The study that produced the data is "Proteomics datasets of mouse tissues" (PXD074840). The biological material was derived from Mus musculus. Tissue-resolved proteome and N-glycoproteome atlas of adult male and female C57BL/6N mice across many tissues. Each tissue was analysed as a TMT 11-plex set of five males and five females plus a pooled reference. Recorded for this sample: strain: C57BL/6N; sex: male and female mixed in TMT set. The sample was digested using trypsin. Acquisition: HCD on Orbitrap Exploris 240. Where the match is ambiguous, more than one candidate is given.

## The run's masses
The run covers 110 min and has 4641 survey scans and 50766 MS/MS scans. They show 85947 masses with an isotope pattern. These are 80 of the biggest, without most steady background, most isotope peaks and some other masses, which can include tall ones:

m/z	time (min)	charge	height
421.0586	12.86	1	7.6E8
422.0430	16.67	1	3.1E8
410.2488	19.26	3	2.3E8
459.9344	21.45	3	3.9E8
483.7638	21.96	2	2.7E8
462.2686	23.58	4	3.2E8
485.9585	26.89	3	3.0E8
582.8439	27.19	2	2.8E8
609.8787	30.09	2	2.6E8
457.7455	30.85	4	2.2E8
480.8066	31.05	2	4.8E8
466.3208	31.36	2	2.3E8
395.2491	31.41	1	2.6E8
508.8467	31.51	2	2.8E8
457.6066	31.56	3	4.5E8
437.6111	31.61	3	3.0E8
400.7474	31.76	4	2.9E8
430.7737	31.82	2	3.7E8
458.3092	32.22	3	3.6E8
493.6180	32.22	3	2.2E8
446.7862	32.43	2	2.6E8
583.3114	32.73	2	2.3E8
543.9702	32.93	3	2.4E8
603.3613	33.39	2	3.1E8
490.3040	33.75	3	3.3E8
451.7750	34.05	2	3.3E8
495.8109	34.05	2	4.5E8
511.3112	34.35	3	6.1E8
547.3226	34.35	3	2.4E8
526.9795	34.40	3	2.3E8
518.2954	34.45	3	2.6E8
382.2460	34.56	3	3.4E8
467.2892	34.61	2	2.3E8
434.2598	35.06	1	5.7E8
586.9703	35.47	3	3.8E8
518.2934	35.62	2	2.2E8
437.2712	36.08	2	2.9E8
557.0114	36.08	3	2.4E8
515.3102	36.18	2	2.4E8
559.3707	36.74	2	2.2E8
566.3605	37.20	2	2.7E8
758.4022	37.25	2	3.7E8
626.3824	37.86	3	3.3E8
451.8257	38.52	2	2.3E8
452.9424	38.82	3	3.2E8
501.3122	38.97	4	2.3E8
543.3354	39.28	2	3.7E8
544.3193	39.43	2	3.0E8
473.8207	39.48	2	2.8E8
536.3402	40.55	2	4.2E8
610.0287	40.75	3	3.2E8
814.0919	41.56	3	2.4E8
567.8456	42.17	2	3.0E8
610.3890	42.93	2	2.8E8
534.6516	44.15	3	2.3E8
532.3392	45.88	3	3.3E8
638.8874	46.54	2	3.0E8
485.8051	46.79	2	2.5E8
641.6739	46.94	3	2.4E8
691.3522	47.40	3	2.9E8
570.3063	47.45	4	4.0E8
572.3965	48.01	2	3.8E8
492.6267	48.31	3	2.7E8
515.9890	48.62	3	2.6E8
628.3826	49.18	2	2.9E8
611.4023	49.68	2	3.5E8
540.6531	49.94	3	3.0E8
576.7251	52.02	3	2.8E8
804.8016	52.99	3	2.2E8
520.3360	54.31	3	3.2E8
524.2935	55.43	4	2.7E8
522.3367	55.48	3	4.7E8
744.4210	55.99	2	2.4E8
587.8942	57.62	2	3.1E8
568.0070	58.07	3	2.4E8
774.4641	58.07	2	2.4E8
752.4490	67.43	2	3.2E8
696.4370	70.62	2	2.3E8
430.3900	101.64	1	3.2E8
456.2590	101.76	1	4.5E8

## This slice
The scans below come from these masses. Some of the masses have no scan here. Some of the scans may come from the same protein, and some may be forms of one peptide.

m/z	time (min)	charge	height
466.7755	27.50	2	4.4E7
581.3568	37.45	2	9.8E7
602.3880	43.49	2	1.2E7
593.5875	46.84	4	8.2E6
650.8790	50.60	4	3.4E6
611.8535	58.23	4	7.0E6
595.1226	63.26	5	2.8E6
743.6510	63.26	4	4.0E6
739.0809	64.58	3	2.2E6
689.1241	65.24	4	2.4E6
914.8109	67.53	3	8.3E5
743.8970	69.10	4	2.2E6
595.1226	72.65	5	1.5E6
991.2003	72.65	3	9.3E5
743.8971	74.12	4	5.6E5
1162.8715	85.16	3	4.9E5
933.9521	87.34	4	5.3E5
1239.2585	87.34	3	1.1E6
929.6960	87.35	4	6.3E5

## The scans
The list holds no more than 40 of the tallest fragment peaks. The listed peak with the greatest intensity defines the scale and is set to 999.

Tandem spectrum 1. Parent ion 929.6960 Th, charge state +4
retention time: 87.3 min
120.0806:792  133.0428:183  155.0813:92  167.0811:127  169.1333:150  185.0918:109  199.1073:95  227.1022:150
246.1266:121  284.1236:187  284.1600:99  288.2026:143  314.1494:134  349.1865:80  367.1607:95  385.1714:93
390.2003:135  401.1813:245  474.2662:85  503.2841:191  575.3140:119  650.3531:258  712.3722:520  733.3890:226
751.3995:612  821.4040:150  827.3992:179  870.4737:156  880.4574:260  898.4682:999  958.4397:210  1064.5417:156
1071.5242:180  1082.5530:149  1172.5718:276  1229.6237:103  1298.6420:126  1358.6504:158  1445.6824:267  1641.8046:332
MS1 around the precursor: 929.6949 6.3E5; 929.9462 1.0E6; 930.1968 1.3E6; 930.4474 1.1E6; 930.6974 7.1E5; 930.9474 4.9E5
Proposed peptide: (tmt)-C(cam)IFTFPSFC(cam)IMGPEGTPVSWTLMDHTGELR, very strong
Assigned peaks: 120.0806 [imm(F)], 133.0428 [imm(C(cam))], 155.0813 [internal GP], 167.0811 [internal PS-H2O], 185.0918 [internal PS], 199.1073 [internal TP], 227.1022 [internal PE], 284.1236 [internal GPE], 284.1600 [internal PVS], 288.2026 [y2], 385.1714 [internal PEGT], 390.2003 [b1], 474.2662 [y4], 503.2841 [b2], 575.3140 [y5], 650.3531 [b3], 712.3722 [y6], 733.3890 [b4-H2O], 751.3995 [b4], 821.4040 [y14^2], 827.3992 [y7], 870.4737 [a5], 880.4574 [b5-H2O], 898.4682 [b5], 958.4397 [y8], 1064.5417 [b7-H2O], 1071.5242 [y9], 1082.5530 [b7], 1172.5718 [y10], 1229.6237 [b8], 1358.6504 [y11], 1445.6824 [y12], 1641.8046 [y14]

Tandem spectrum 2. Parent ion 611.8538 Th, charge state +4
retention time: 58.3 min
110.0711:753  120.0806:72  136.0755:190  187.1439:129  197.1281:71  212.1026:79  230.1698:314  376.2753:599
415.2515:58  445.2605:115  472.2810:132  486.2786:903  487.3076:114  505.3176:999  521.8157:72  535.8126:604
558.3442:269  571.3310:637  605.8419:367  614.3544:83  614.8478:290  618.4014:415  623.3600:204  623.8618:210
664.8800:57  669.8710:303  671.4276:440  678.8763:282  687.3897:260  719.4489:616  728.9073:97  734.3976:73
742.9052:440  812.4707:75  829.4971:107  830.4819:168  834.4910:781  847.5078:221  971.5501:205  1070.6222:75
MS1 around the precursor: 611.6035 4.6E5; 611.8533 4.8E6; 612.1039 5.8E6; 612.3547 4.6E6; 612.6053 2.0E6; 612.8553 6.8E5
Proposed peptide: (tmt)-QSLIYHVASQQIQTLEK(tmt), very strong
Assigned peaks: 110.0711 [imm(H)], 136.0755 [imm(Y)], 230.1698 [whole tag], 376.2753 [y1], 415.2515 [y5-H2O^2], 445.2605 [b2], 472.2810 [y6-NH3^2], 486.2786 [b6^2], 487.3076 [y2-H2O], 505.3176 [y2], 535.8126 [b7^2], 558.3442 [b3], 571.3310 [b8^2], 605.8419 [b9-H2O^2], 614.8478 [b9^2], 618.4014 [y3], 669.8710 [b10-H2O^2], 671.4276 [b4], 678.8763 [b10^2], 719.4489 [y4], 728.9073 [y11-NH3^2], 734.3976 [b11-NH3^2], 742.9052 [b11^2], 829.4971 [y5-H2O], 830.4819 [y5-NH3], 834.4910 [b5], 847.5078 [y5], 971.5501 [b6], 1070.6222 [b7]

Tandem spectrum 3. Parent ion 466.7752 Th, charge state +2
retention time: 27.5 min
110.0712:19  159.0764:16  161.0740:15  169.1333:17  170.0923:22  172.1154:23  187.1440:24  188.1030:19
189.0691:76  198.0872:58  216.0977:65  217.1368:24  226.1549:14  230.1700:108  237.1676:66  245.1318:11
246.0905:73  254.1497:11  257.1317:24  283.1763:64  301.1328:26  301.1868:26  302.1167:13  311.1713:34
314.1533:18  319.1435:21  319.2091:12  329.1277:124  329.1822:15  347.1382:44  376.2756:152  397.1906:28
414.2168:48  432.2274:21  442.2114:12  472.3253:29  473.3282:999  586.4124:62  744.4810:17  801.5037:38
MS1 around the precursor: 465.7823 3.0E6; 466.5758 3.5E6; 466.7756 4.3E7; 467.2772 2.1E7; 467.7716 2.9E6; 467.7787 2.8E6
Proposed peptide: MGGTLPK(tmt), very strong
Assigned peaks: 159.0764 [internal GT], 161.0740 [a2], 189.0691 [b2], 198.0872 [internal GGT-H2O], 216.0977 [internal GGT], 230.1700 [whole tag], 246.0905 [b3], 319.1435 [a4], 329.1277 [b4-H2O], 329.1822 [internal GGTL], 347.1382 [b4], 376.2756 [y1], 442.2114 [b5-H2O], 473.3282 [y2], 586.4124 [y3], 744.4810 [y5], 801.5037 [y6]

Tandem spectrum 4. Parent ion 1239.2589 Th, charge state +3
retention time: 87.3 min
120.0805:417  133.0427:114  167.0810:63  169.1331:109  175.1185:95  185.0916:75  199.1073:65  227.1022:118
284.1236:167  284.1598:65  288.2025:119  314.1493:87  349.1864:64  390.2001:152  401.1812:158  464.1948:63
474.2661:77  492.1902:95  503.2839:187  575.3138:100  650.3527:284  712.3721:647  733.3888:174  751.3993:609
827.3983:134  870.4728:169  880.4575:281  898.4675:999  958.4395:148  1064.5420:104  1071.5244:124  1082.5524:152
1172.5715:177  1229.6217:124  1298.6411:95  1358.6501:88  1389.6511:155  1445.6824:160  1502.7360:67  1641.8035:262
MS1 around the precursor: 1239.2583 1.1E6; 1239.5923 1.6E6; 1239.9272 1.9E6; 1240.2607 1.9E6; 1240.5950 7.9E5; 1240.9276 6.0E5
Same neutral mass as scan 1, at another charge and at about the same time. Recurring here: scan 1's y6, y7, y8, y9, y10, y11, y12 and y14.
Proposed peptide: (tmt)-C(cam)IFTFPSFC(cam)IMGPEGTPVSWTLMDHTGELR, very strong
Assigned peaks: 120.0805 [imm(F)], 133.0427 [imm(C(cam))], 167.0810 [internal PS-H2O], 175.1185 [y1], 185.0916 [internal PS], 199.1073 [internal TP], 227.1022 [internal PE], 284.1236 [internal GPE], 284.1598 [internal PVS], 288.2025 [y2], 390.2001 [b1], 474.2661 [y4], 492.1902 [internal PSFC(cam)], 503.2839 [b2], 575.3138 [y5], 650.3527 [b3], 712.3721 [y6], 733.3888 [b4-H2O], 751.3993 [b4], 827.3983 [y7], 870.4728 [a5], 880.4575 [b5-H2O], 898.4675 [b5], 958.4395 [y8], 1064.5420 [b7-H2O], 1071.5244 [y9], 1082.5524 [b7], 1172.5715 [y10], 1229.6217 [b8], 1358.6501 [y11], 1389.6511 [b9], 1445.6824 [y12], 1502.7360 [b10], 1641.8035 [y14]

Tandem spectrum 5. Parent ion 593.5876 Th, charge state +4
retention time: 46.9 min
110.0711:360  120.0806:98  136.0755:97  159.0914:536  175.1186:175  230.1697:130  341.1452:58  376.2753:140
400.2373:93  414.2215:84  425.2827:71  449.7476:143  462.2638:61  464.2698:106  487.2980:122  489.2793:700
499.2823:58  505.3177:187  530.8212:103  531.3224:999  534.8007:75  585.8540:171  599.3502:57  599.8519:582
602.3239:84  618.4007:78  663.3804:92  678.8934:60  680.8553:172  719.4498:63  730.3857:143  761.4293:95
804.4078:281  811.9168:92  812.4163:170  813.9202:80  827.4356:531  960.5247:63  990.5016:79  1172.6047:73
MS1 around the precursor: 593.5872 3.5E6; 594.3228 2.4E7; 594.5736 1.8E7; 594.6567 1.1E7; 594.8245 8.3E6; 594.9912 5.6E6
Compared with scan 2, this peptide measures about 73.06 Da lighter. Shared peaks include scan 2's y1, y2, y3 and y4. Shifted by that mass, divided by the ion's charge: that scan's b5 to 761.4293 (b6 here), b6^2 to 449.7476 (b7^2 here), b7^2 to 499.2823 (b8^2 here), b8^2 to 534.8007 (b9^2 here).
Proposed peptide: RQSLIYHVASQQIQTLEK(tmt), strong
Assigned peaks: 110.0711 [imm(H)], 136.0755 [imm(Y)], 230.1697 [whole tag], 376.2753 [y1], 449.7476 [b7^2], 499.2823 [b8^2], 505.3177 [y2], 534.8007 [b9^2], 599.8519 [y8-H2O^2], 618.4007 [y3], 678.8934 [y10-H2O^2], 719.4498 [y4], 761.4293 [b6]

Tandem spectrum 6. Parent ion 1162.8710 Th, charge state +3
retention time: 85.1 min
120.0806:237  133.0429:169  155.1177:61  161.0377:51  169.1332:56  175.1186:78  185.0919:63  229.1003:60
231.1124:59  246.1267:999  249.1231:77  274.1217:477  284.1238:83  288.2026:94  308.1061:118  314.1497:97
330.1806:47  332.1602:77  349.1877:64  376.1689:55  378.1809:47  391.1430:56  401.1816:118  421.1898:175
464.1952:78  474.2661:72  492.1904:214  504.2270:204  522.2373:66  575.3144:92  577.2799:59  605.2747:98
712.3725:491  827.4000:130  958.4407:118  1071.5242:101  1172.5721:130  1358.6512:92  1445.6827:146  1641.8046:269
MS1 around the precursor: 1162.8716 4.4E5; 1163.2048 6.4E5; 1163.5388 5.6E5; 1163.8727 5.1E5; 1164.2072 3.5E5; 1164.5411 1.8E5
Against scan 4, this peptide measures about 229.16 Da lighter. Shared peaks include scan 4's y6, y7, y8, y9, y10, y11, y12 and y14. Moved by the same mass: scan 4's b2 to 274.1217, b3 to 421.1898, b4 to 522.2373.
Proposed peptide: C(cam)IFTFPSFC(cam)IMGPEGTPVSWTLMDHTGELR, very strong
Assigned peaks: 120.0806 [imm(F)], 133.0429 [a1], 175.1186 [y1], 185.0919 [internal PS], 231.1124 [internal FT-H2O], 246.1267 [a2], 249.1231 [internal FT], 274.1217 [b2], 284.1238 [internal GPE], 288.2026 [y2], 308.1061 [internal FC(cam)], 314.1497 [internal FPS-H2O], 332.1602 [internal FPS], 421.1898 [b3], 474.2661 [y4], 492.1904 [internal PSFC(cam)], 504.2270 [b4-H2O], 522.2373 [b4], 575.3144 [y5], 605.2747 [internal PSFC(cam)I], 712.3725 [y6], 827.4000 [y7], 958.4407 [y8], 1071.5242 [y9], 1172.5721 [y10], 1358.6512 [y11], 1445.6827 [y12], 1641.8046 [y14]

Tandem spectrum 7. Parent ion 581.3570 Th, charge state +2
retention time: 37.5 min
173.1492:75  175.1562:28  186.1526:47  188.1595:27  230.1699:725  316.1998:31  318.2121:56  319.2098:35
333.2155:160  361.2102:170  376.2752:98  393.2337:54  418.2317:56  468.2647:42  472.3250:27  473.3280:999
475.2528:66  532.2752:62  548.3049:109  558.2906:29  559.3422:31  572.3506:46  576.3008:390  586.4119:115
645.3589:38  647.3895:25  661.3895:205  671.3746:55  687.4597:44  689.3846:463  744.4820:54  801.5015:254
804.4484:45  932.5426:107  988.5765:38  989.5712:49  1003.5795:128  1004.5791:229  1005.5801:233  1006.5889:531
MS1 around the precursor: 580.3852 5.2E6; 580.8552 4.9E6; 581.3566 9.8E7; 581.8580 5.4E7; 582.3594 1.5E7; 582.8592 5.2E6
Compared with scan 3, the neutral mass is about 229.16 Da heavier. The peaks in common include scan 3's y1, y2, y3, y5 and y6. Shifted by that mass: that scan's b2 to 418.2317, b3 to 475.2528, b4 to 576.3008.
Proposed peptide: (tmt)-MGGTLPK(tmt), very strong
Assigned peaks: 230.1699 [whole tag], 333.2155 [a1], 361.2102 [b1], 376.2752 [y1], 418.2317 [b2], 473.3280 [y2], 475.2528 [b3], 548.3049 [a4], 558.2906 [b4-H2O], 572.3506 [p-H2O^2], 576.3008 [b4], 586.4119 [y3], 661.3895 [a5], 671.3746 [b5-H2O], 687.4597 [y4], 689.3846 [b5], 744.4820 [y5], 801.5015 [y6]

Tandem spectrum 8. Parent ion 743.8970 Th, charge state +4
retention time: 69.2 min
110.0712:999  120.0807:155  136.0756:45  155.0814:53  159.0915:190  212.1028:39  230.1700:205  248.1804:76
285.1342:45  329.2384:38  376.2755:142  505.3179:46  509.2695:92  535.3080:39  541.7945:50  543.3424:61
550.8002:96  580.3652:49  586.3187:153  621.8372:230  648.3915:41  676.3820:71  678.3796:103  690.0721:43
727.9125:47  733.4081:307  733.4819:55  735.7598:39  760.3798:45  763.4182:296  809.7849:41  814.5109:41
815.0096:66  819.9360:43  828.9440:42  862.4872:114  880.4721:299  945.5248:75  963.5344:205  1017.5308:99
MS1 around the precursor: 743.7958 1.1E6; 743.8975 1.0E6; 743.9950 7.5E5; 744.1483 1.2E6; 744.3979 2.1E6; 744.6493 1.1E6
Proposed peptide: (tmt)-FASLDVTHAALVN(deam)SLWHFGGNEK(tmt), strong
Assigned peaks: 110.0712 [imm(H)], 120.0807 [imm(F)], 159.0915 [imm(W)], 230.1700 [whole tag], 285.1342 [internal HF], 376.2755 [y1], 505.3179 [y2], 509.2695 [y7^2], 535.3080 [b3], 541.7945 [b8-H2O^2], 550.8002 [b8^2], 586.3187 [b9^2], 621.8372 [b10^2], 648.3915 [b4], 676.3820 [y4], 678.3796 [b11^2], 727.9125 [b12^2], 733.4081 [y5], 763.4182 [b5], 819.9360 [b14-H2O^2], 828.9440 [b14^2], 862.4872 [b6], 880.4721 [y6], 945.5248 [b7-H2O], 963.5344 [b7], 1017.5308 [y7]

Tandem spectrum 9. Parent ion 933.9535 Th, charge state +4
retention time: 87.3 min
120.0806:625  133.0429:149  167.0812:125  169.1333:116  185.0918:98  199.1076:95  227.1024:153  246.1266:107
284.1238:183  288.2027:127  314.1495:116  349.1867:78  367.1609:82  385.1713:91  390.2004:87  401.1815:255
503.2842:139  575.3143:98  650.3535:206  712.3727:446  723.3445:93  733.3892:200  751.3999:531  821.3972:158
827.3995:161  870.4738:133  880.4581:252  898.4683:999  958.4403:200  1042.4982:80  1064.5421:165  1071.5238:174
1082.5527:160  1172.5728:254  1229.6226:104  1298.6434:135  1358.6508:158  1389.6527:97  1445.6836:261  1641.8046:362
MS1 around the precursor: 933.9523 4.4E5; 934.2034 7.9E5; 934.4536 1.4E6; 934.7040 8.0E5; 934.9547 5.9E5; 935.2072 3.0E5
Proposed peptide: (tmt)-C(cam)IFTFPSFC(cam)IM(ox)GPEGTPVSWTLMDHTGELR isolated at M+1, strong
Assigned peaks: 120.0806 [imm(F)], 133.0429 [imm(C(cam))], 167.0812 [internal PS-H2O], 185.0918 [internal PS], 199.1076 [internal TP], 227.1024 [internal PE], 284.1238 [internal GPE], 288.2027 [y2], 385.1713 [internal PEGT], 390.2004 [b1], 503.2842 [b2], 575.3143 [y5], 650.3535 [b3], 712.3727 [y6], 723.3445 [y12^2], 733.3892 [b4-H2O], 751.3999 [b4], 827.3995 [y7], 870.4738 [a5], 880.4581 [b5-H2O], 898.4683 [b5], 958.4403 [y8], 1064.5421 [b7-H2O], 1071.5238 [y9], 1082.5527 [b7], 1172.5728 [y10], 1229.6226 [b8], 1358.6508 [y11], 1389.6527 [b9], 1445.6836 [y12], 1641.8046 [y14]

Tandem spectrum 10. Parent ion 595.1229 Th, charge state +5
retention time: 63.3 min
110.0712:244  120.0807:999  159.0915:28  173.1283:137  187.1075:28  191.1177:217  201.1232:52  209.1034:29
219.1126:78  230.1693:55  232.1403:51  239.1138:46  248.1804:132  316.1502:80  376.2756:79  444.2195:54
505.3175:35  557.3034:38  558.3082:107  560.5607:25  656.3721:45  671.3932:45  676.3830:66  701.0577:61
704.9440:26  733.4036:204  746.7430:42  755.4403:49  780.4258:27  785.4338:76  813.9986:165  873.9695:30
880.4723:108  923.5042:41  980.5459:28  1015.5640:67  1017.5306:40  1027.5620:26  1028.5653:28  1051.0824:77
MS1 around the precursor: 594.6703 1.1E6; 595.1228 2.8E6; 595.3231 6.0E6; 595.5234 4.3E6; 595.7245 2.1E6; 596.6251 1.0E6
Compared with scan 8, this peptide measures about 0.98 Da lighter. Recurring here: that scan's y1, y2, y4, y5, y6 and y7.
Proposed peptide: (tmt)-FASLDVTHAALVNSLWHFGGNEK(tmt), strong
Assigned peaks: 110.0712 [imm(H)], 120.0807 [imm(F)], 159.0915 [imm(W)], 173.1283 [internal SL-CO], 201.1232 [internal SL], 209.1034 [internal HA], 230.1693 [whole tag], 239.1138 [internal TH], 316.1502 [internal SLD], 376.2756 [y1], 505.3175 [y2], 676.3830 [y4], 733.4036 [y5], 880.4723 [y6], 1017.5306 [y7]
Probably co-isolated: (tmt)-DNVINLEVVLPDGR/3 at m/z 594.67, with 232.1403 [y2], 444.2195 [y4], 557.3034 [y5], 558.3082 [b3], 656.3721 [y6], 671.3932 [b4], 755.4403 [y7], 785.4338 [b5], 1027.5620 [b7]

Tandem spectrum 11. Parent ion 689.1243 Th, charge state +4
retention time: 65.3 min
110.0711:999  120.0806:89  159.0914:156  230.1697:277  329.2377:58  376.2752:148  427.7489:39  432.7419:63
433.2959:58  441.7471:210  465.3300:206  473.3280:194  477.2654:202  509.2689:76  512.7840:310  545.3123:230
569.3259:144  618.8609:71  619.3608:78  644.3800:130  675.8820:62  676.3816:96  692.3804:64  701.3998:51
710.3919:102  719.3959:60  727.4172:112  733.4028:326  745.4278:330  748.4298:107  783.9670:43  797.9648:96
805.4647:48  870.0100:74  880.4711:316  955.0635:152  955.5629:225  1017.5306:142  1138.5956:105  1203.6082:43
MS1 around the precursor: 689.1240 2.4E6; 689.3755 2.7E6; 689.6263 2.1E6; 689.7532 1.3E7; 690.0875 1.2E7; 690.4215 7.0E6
Relative to scan 10, this peptide measures about 218.11 Da lighter. The peaks in common include that scan's y1, y4, y5, y6 and y7.
Proposed peptide: (tmt)-SLDVTHAALVNSLWHFGGNEK(tmt), very strong
Assigned peaks: 110.0711 [imm(H)], 120.0806 [imm(F)], 159.0914 [imm(W)], 230.1697 [whole tag], 376.2752 [y1], 432.7419 [b6-H2O^2], 441.7471 [b6^2], 477.2654 [b7^2], 509.2689 [y7^2], 512.7840 [b8^2], 545.3123 [b3], 569.3259 [b9^2], 618.8609 [b10^2], 619.3608 [y3], 644.3800 [b4], 675.8820 [b11^2], 676.3816 [y4], 710.3919 [b12-H2O^2], 719.3959 [b12^2], 727.4172 [b5-H2O], 733.4028 [y5], 745.4278 [b5], 880.4711 [y6], 1017.5306 [y7], 1203.6082 [y8]

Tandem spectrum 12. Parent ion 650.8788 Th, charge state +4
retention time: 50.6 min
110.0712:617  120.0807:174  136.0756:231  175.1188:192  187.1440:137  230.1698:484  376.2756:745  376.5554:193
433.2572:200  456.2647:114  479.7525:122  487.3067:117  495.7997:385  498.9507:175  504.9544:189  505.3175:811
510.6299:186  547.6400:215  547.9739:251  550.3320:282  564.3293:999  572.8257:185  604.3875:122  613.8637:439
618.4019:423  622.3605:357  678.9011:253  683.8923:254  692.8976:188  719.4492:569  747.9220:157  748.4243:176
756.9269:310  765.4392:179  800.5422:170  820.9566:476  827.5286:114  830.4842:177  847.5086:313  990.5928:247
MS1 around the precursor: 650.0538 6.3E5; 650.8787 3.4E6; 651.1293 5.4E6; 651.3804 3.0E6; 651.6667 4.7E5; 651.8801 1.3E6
Compared with scan 5, the neutral mass is about 229.16 Da heavier. The peaks in common include scan 5's y1, y2, y3 and y4. Moved by the same mass, divided by the ion's charge: scan 5's b6 to 990.5928, b7^2 to 564.3293, b8^2 to 613.8637.
Proposed peptide: (tmt)-RQSLIYHVASQQIQTLEK(tmt), very strong
Assigned peaks: 110.0712 [imm(H)], 136.0756 [imm(Y)], 230.1698 [whole tag], 376.2756 [y1], 376.5554 [b7^3], 433.2572 [b9^3], 487.3067 [y2-H2O], 495.7997 [b6^2], 504.9544 [b11^3], 505.3175 [y2], 547.6400 [b12^3], 547.9739 [b12^3 iso1], 564.3293 [b7^2], 613.8637 [b8^2], 618.4019 [y3], 683.8923 [b10-H2O^2], 692.8976 [b10^2], 719.4492 [y4], 747.9220 [b11-H2O^2], 748.4243 [b11-H2O^2 iso1], 756.9269 [b11^2], 820.9566 [b12^2], 827.5286 [b5], 830.4842 [y5-NH3], 847.5086 [y5], 990.5928 [b6]

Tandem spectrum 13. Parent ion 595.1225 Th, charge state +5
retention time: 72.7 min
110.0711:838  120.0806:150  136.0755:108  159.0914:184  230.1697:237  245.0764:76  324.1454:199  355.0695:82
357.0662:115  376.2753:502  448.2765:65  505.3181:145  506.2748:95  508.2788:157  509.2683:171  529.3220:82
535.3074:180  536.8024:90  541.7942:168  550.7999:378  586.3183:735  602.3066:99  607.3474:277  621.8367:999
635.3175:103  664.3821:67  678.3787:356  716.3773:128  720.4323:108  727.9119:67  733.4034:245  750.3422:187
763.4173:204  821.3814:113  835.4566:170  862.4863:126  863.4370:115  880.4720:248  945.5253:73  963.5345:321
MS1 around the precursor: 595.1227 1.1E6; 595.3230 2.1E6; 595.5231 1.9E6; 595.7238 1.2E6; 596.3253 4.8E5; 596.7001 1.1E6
Same precursor as scan 10, but 9 min later. Recurring here: scan 10's y1, y2, y5 and y6.
Proposed peptide: (tmt)-FASLDVTHAALVNSLWHFGGNEK(tmt), very strong
Assigned peaks: 110.0711 [imm(H)], 120.0806 [imm(F)], 159.0914 [imm(W)], 230.1697 [whole tag], 324.1454 [internal WH], 376.2753 [y1], 448.2765 [b2], 505.3181 [y2], 509.2683 [y7^2], 535.3074 [b3], 541.7942 [b8-H2O^2], 550.7999 [b8^2], 586.3183 [b9^2], 602.3066 [y8^2], 621.8367 [b10^2], 678.3787 [b11^2], 716.3773 [y5-NH3], 727.9119 [b12^2], 733.4034 [y5], 763.4173 [b5], 862.4863 [b6], 863.4370 [y6-NH3], 880.4720 [y6], 945.5253 [b7-H2O], 963.5345 [b7]
Probably co-isolated: (tmt)-MFVLDEADEMLSR/3 at m/z 595.63, with 506.2748 [y4], 508.2788 [b2], 607.3474 [b3], 635.3175 [y5], 720.4323 [b4], 750.3422 [y6], 821.3814 [y7], 835.4566 [b5]

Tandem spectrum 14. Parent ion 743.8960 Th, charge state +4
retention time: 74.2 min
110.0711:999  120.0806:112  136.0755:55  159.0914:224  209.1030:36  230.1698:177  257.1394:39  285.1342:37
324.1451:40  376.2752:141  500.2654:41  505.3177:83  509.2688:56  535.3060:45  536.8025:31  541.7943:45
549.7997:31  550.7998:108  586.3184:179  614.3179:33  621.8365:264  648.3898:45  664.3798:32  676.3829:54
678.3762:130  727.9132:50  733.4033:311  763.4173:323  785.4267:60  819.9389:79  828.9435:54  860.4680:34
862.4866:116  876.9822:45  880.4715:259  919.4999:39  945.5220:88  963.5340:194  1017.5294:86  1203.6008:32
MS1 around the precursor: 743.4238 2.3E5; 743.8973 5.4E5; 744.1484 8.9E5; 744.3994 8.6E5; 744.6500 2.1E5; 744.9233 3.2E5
Same precursor as scan 8, but 5 min later. Shared peaks include scan 8's b14^2, y1, y2, y4, y5, y6, y7 and y7^2.
Proposed peptide: (tmt)-FASLDVTHAALVN(deam)SLWHFGGNEK(tmt), very strong
Assigned peaks: 110.0711 [imm(H)], 120.0806 [imm(F)], 159.0914 [imm(W)], 209.1030 [internal HA], 230.1698 [whole tag], 257.1394 [internal HF-CO], 285.1342 [internal HF], 324.1451 [internal WH], 376.2752 [y1], 500.2654 [y7-H2O^2], 505.3177 [y2], 509.2688 [y7^2], 535.3060 [b3], 541.7943 [b8-H2O^2], 550.7998 [b8^2], 586.3184 [b9^2], 621.8365 [b10^2], 648.3898 [b4], 676.3829 [y4], 678.3762 [b11^2], 727.9132 [b12^2], 733.4033 [y5], 763.4173 [b5], 785.4267 [b13^2], 819.9389 [b14-H2O^2], 828.9435 [b14^2], 862.4866 [b6], 880.4715 [y6], 945.5220 [b7-H2O], 963.5340 [b7], 1017.5294 [y7], 1203.6008 [y8]

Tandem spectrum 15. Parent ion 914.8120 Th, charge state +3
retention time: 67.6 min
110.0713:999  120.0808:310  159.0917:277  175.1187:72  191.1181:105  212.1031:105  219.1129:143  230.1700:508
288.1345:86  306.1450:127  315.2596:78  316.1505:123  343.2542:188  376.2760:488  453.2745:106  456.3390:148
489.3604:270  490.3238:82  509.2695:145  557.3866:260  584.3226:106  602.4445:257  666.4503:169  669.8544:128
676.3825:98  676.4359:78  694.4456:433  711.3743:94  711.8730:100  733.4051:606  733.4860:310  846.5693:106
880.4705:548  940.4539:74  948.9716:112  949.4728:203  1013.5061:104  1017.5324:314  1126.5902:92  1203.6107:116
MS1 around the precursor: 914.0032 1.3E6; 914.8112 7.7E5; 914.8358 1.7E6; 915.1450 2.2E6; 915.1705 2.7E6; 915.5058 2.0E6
Compared with scan 13, the neutral mass is about 229.16 Da lighter. Recurring here: scan 13's y1, y5, y6 and y7^2. Shifted by that mass: scan 13's b2 to 219.1129, b3 to 306.1450.
Proposed peptide: FASLDVTHAALVNSLWHFGGNEK(tmt), strong
Assigned peaks: 110.0713 [imm(H)], 120.0808 [imm(F)], 159.0917 [imm(W)], 191.1181 [a2], 219.1129 [b2], 230.1700 [whole tag], 288.1345 [b3-H2O], 306.1450 [b3], 316.1505 [internal SLD], 376.2760 [y1], 509.2695 [y7^2], 676.3825 [y4], 733.4051 [y5], 880.4705 [y6], 1013.5061 [b10], 1017.5324 [y7], 1126.5902 [b11], 1203.6107 [y8]

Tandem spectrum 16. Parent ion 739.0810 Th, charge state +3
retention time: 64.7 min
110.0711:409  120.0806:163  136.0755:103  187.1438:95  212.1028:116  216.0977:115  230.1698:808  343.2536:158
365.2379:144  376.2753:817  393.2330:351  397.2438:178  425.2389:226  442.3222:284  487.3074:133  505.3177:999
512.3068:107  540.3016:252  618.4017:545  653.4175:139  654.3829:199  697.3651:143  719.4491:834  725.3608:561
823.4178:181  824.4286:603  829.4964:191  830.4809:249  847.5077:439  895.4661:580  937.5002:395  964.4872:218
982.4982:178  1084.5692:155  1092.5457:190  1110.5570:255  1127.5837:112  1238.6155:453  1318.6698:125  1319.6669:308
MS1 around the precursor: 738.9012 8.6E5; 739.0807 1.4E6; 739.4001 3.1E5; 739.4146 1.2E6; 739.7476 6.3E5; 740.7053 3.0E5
Relative to scan 2, this peptide measures about 229.16 Da lighter. Recurring here: that scan's y1, y2, y3, y4 and y5. Moved by the same mass: scan 2's b2 to 216.0977.
Proposed peptide: QSLIYHVASQQIQTLEK(tmt), strong
Assigned peaks: 110.0711 [imm(H)], 136.0755 [imm(Y)], 216.0977 [b2], 230.1698 [whole tag], 376.2753 [y1], 425.2389 [b4-NH3], 487.3074 [y2-H2O], 505.3177 [y2], 618.4017 [y3], 719.4491 [y4], 725.3608 [b6-NH3], 824.4286 [b7-NH3], 829.4964 [y5-H2O], 830.4809 [y5-NH3], 847.5077 [y5], 895.4661 [b8-NH3], 982.4982 [b9-NH3], 1110.5570 [b10-NH3], 1127.5837 [b10], 1238.6155 [b11-NH3]

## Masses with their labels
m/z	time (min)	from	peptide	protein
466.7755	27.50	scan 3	MGGTLPK(tmt)	Keg1
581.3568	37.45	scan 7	(tmt)-MGGTLPK(tmt)	Keg1
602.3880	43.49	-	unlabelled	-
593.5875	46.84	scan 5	RQSLIYHVASQQIQTLEK(tmt)	Keg1
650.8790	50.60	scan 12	(tmt)-RQSLIYHVASQQIQTLEK(tmt)	Keg1
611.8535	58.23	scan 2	(tmt)-QSLIYHVASQQIQTLEK(tmt)	Keg1
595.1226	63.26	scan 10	(tmt)-FASLDVTHAALVNSLWHFGGNEK(tmt)	Keg1
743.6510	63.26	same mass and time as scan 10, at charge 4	(tmt)-FASLDVTHAALVNSLWHFGGNEK(tmt)	Keg1
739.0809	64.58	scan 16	QSLIYHVASQQIQTLEK(tmt)	Keg1
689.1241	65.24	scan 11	(tmt)-SLDVTHAALVNSLWHFGGNEK(tmt)	Keg1
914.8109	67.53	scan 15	FASLDVTHAALVNSLWHFGGNEK(tmt)	Keg1
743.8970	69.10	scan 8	(tmt)-FASLDVTHAALVN(deam)SLWHFGGNEK(tmt)	Keg1
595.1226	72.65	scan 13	(tmt)-FASLDVTHAALVNSLWHFGGNEK(tmt)	Keg1
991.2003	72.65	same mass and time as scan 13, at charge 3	(tmt)-FASLDVTHAALVNSLWHFGGNEK(tmt)	Keg1
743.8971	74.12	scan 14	(tmt)-FASLDVTHAALVN(deam)SLWHFGGNEK(tmt)	Keg1
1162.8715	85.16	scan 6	C(cam)IFTFPSFC(cam)IMGPEGTPVSWTLMDHTGELR	Keg1
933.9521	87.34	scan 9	(tmt)-C(cam)IFTFPSFC(cam)IM(ox)GPEGTPVSWTLMDHTGELR isolated at M+1	Keg1
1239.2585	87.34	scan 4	(tmt)-C(cam)IFTFPSFC(cam)IMGPEGTPVSWTLMDHTGELR	Keg1
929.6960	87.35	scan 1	(tmt)-C(cam)IFTFPSFC(cam)IMGPEGTPVSWTLMDHTGELR	Keg1

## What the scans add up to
- Scans 1, 2, 3, 4, 5, 6, 7, 8, 9, 10, 11, 12, 13, 14, 15 and 16: 6 peptides of Glycine N-acyltransferase-like protein Keg1 (Keg1, Q9DCY0). These scans cover residues 169-191, 199-235 and 238-255 of its 295 residues.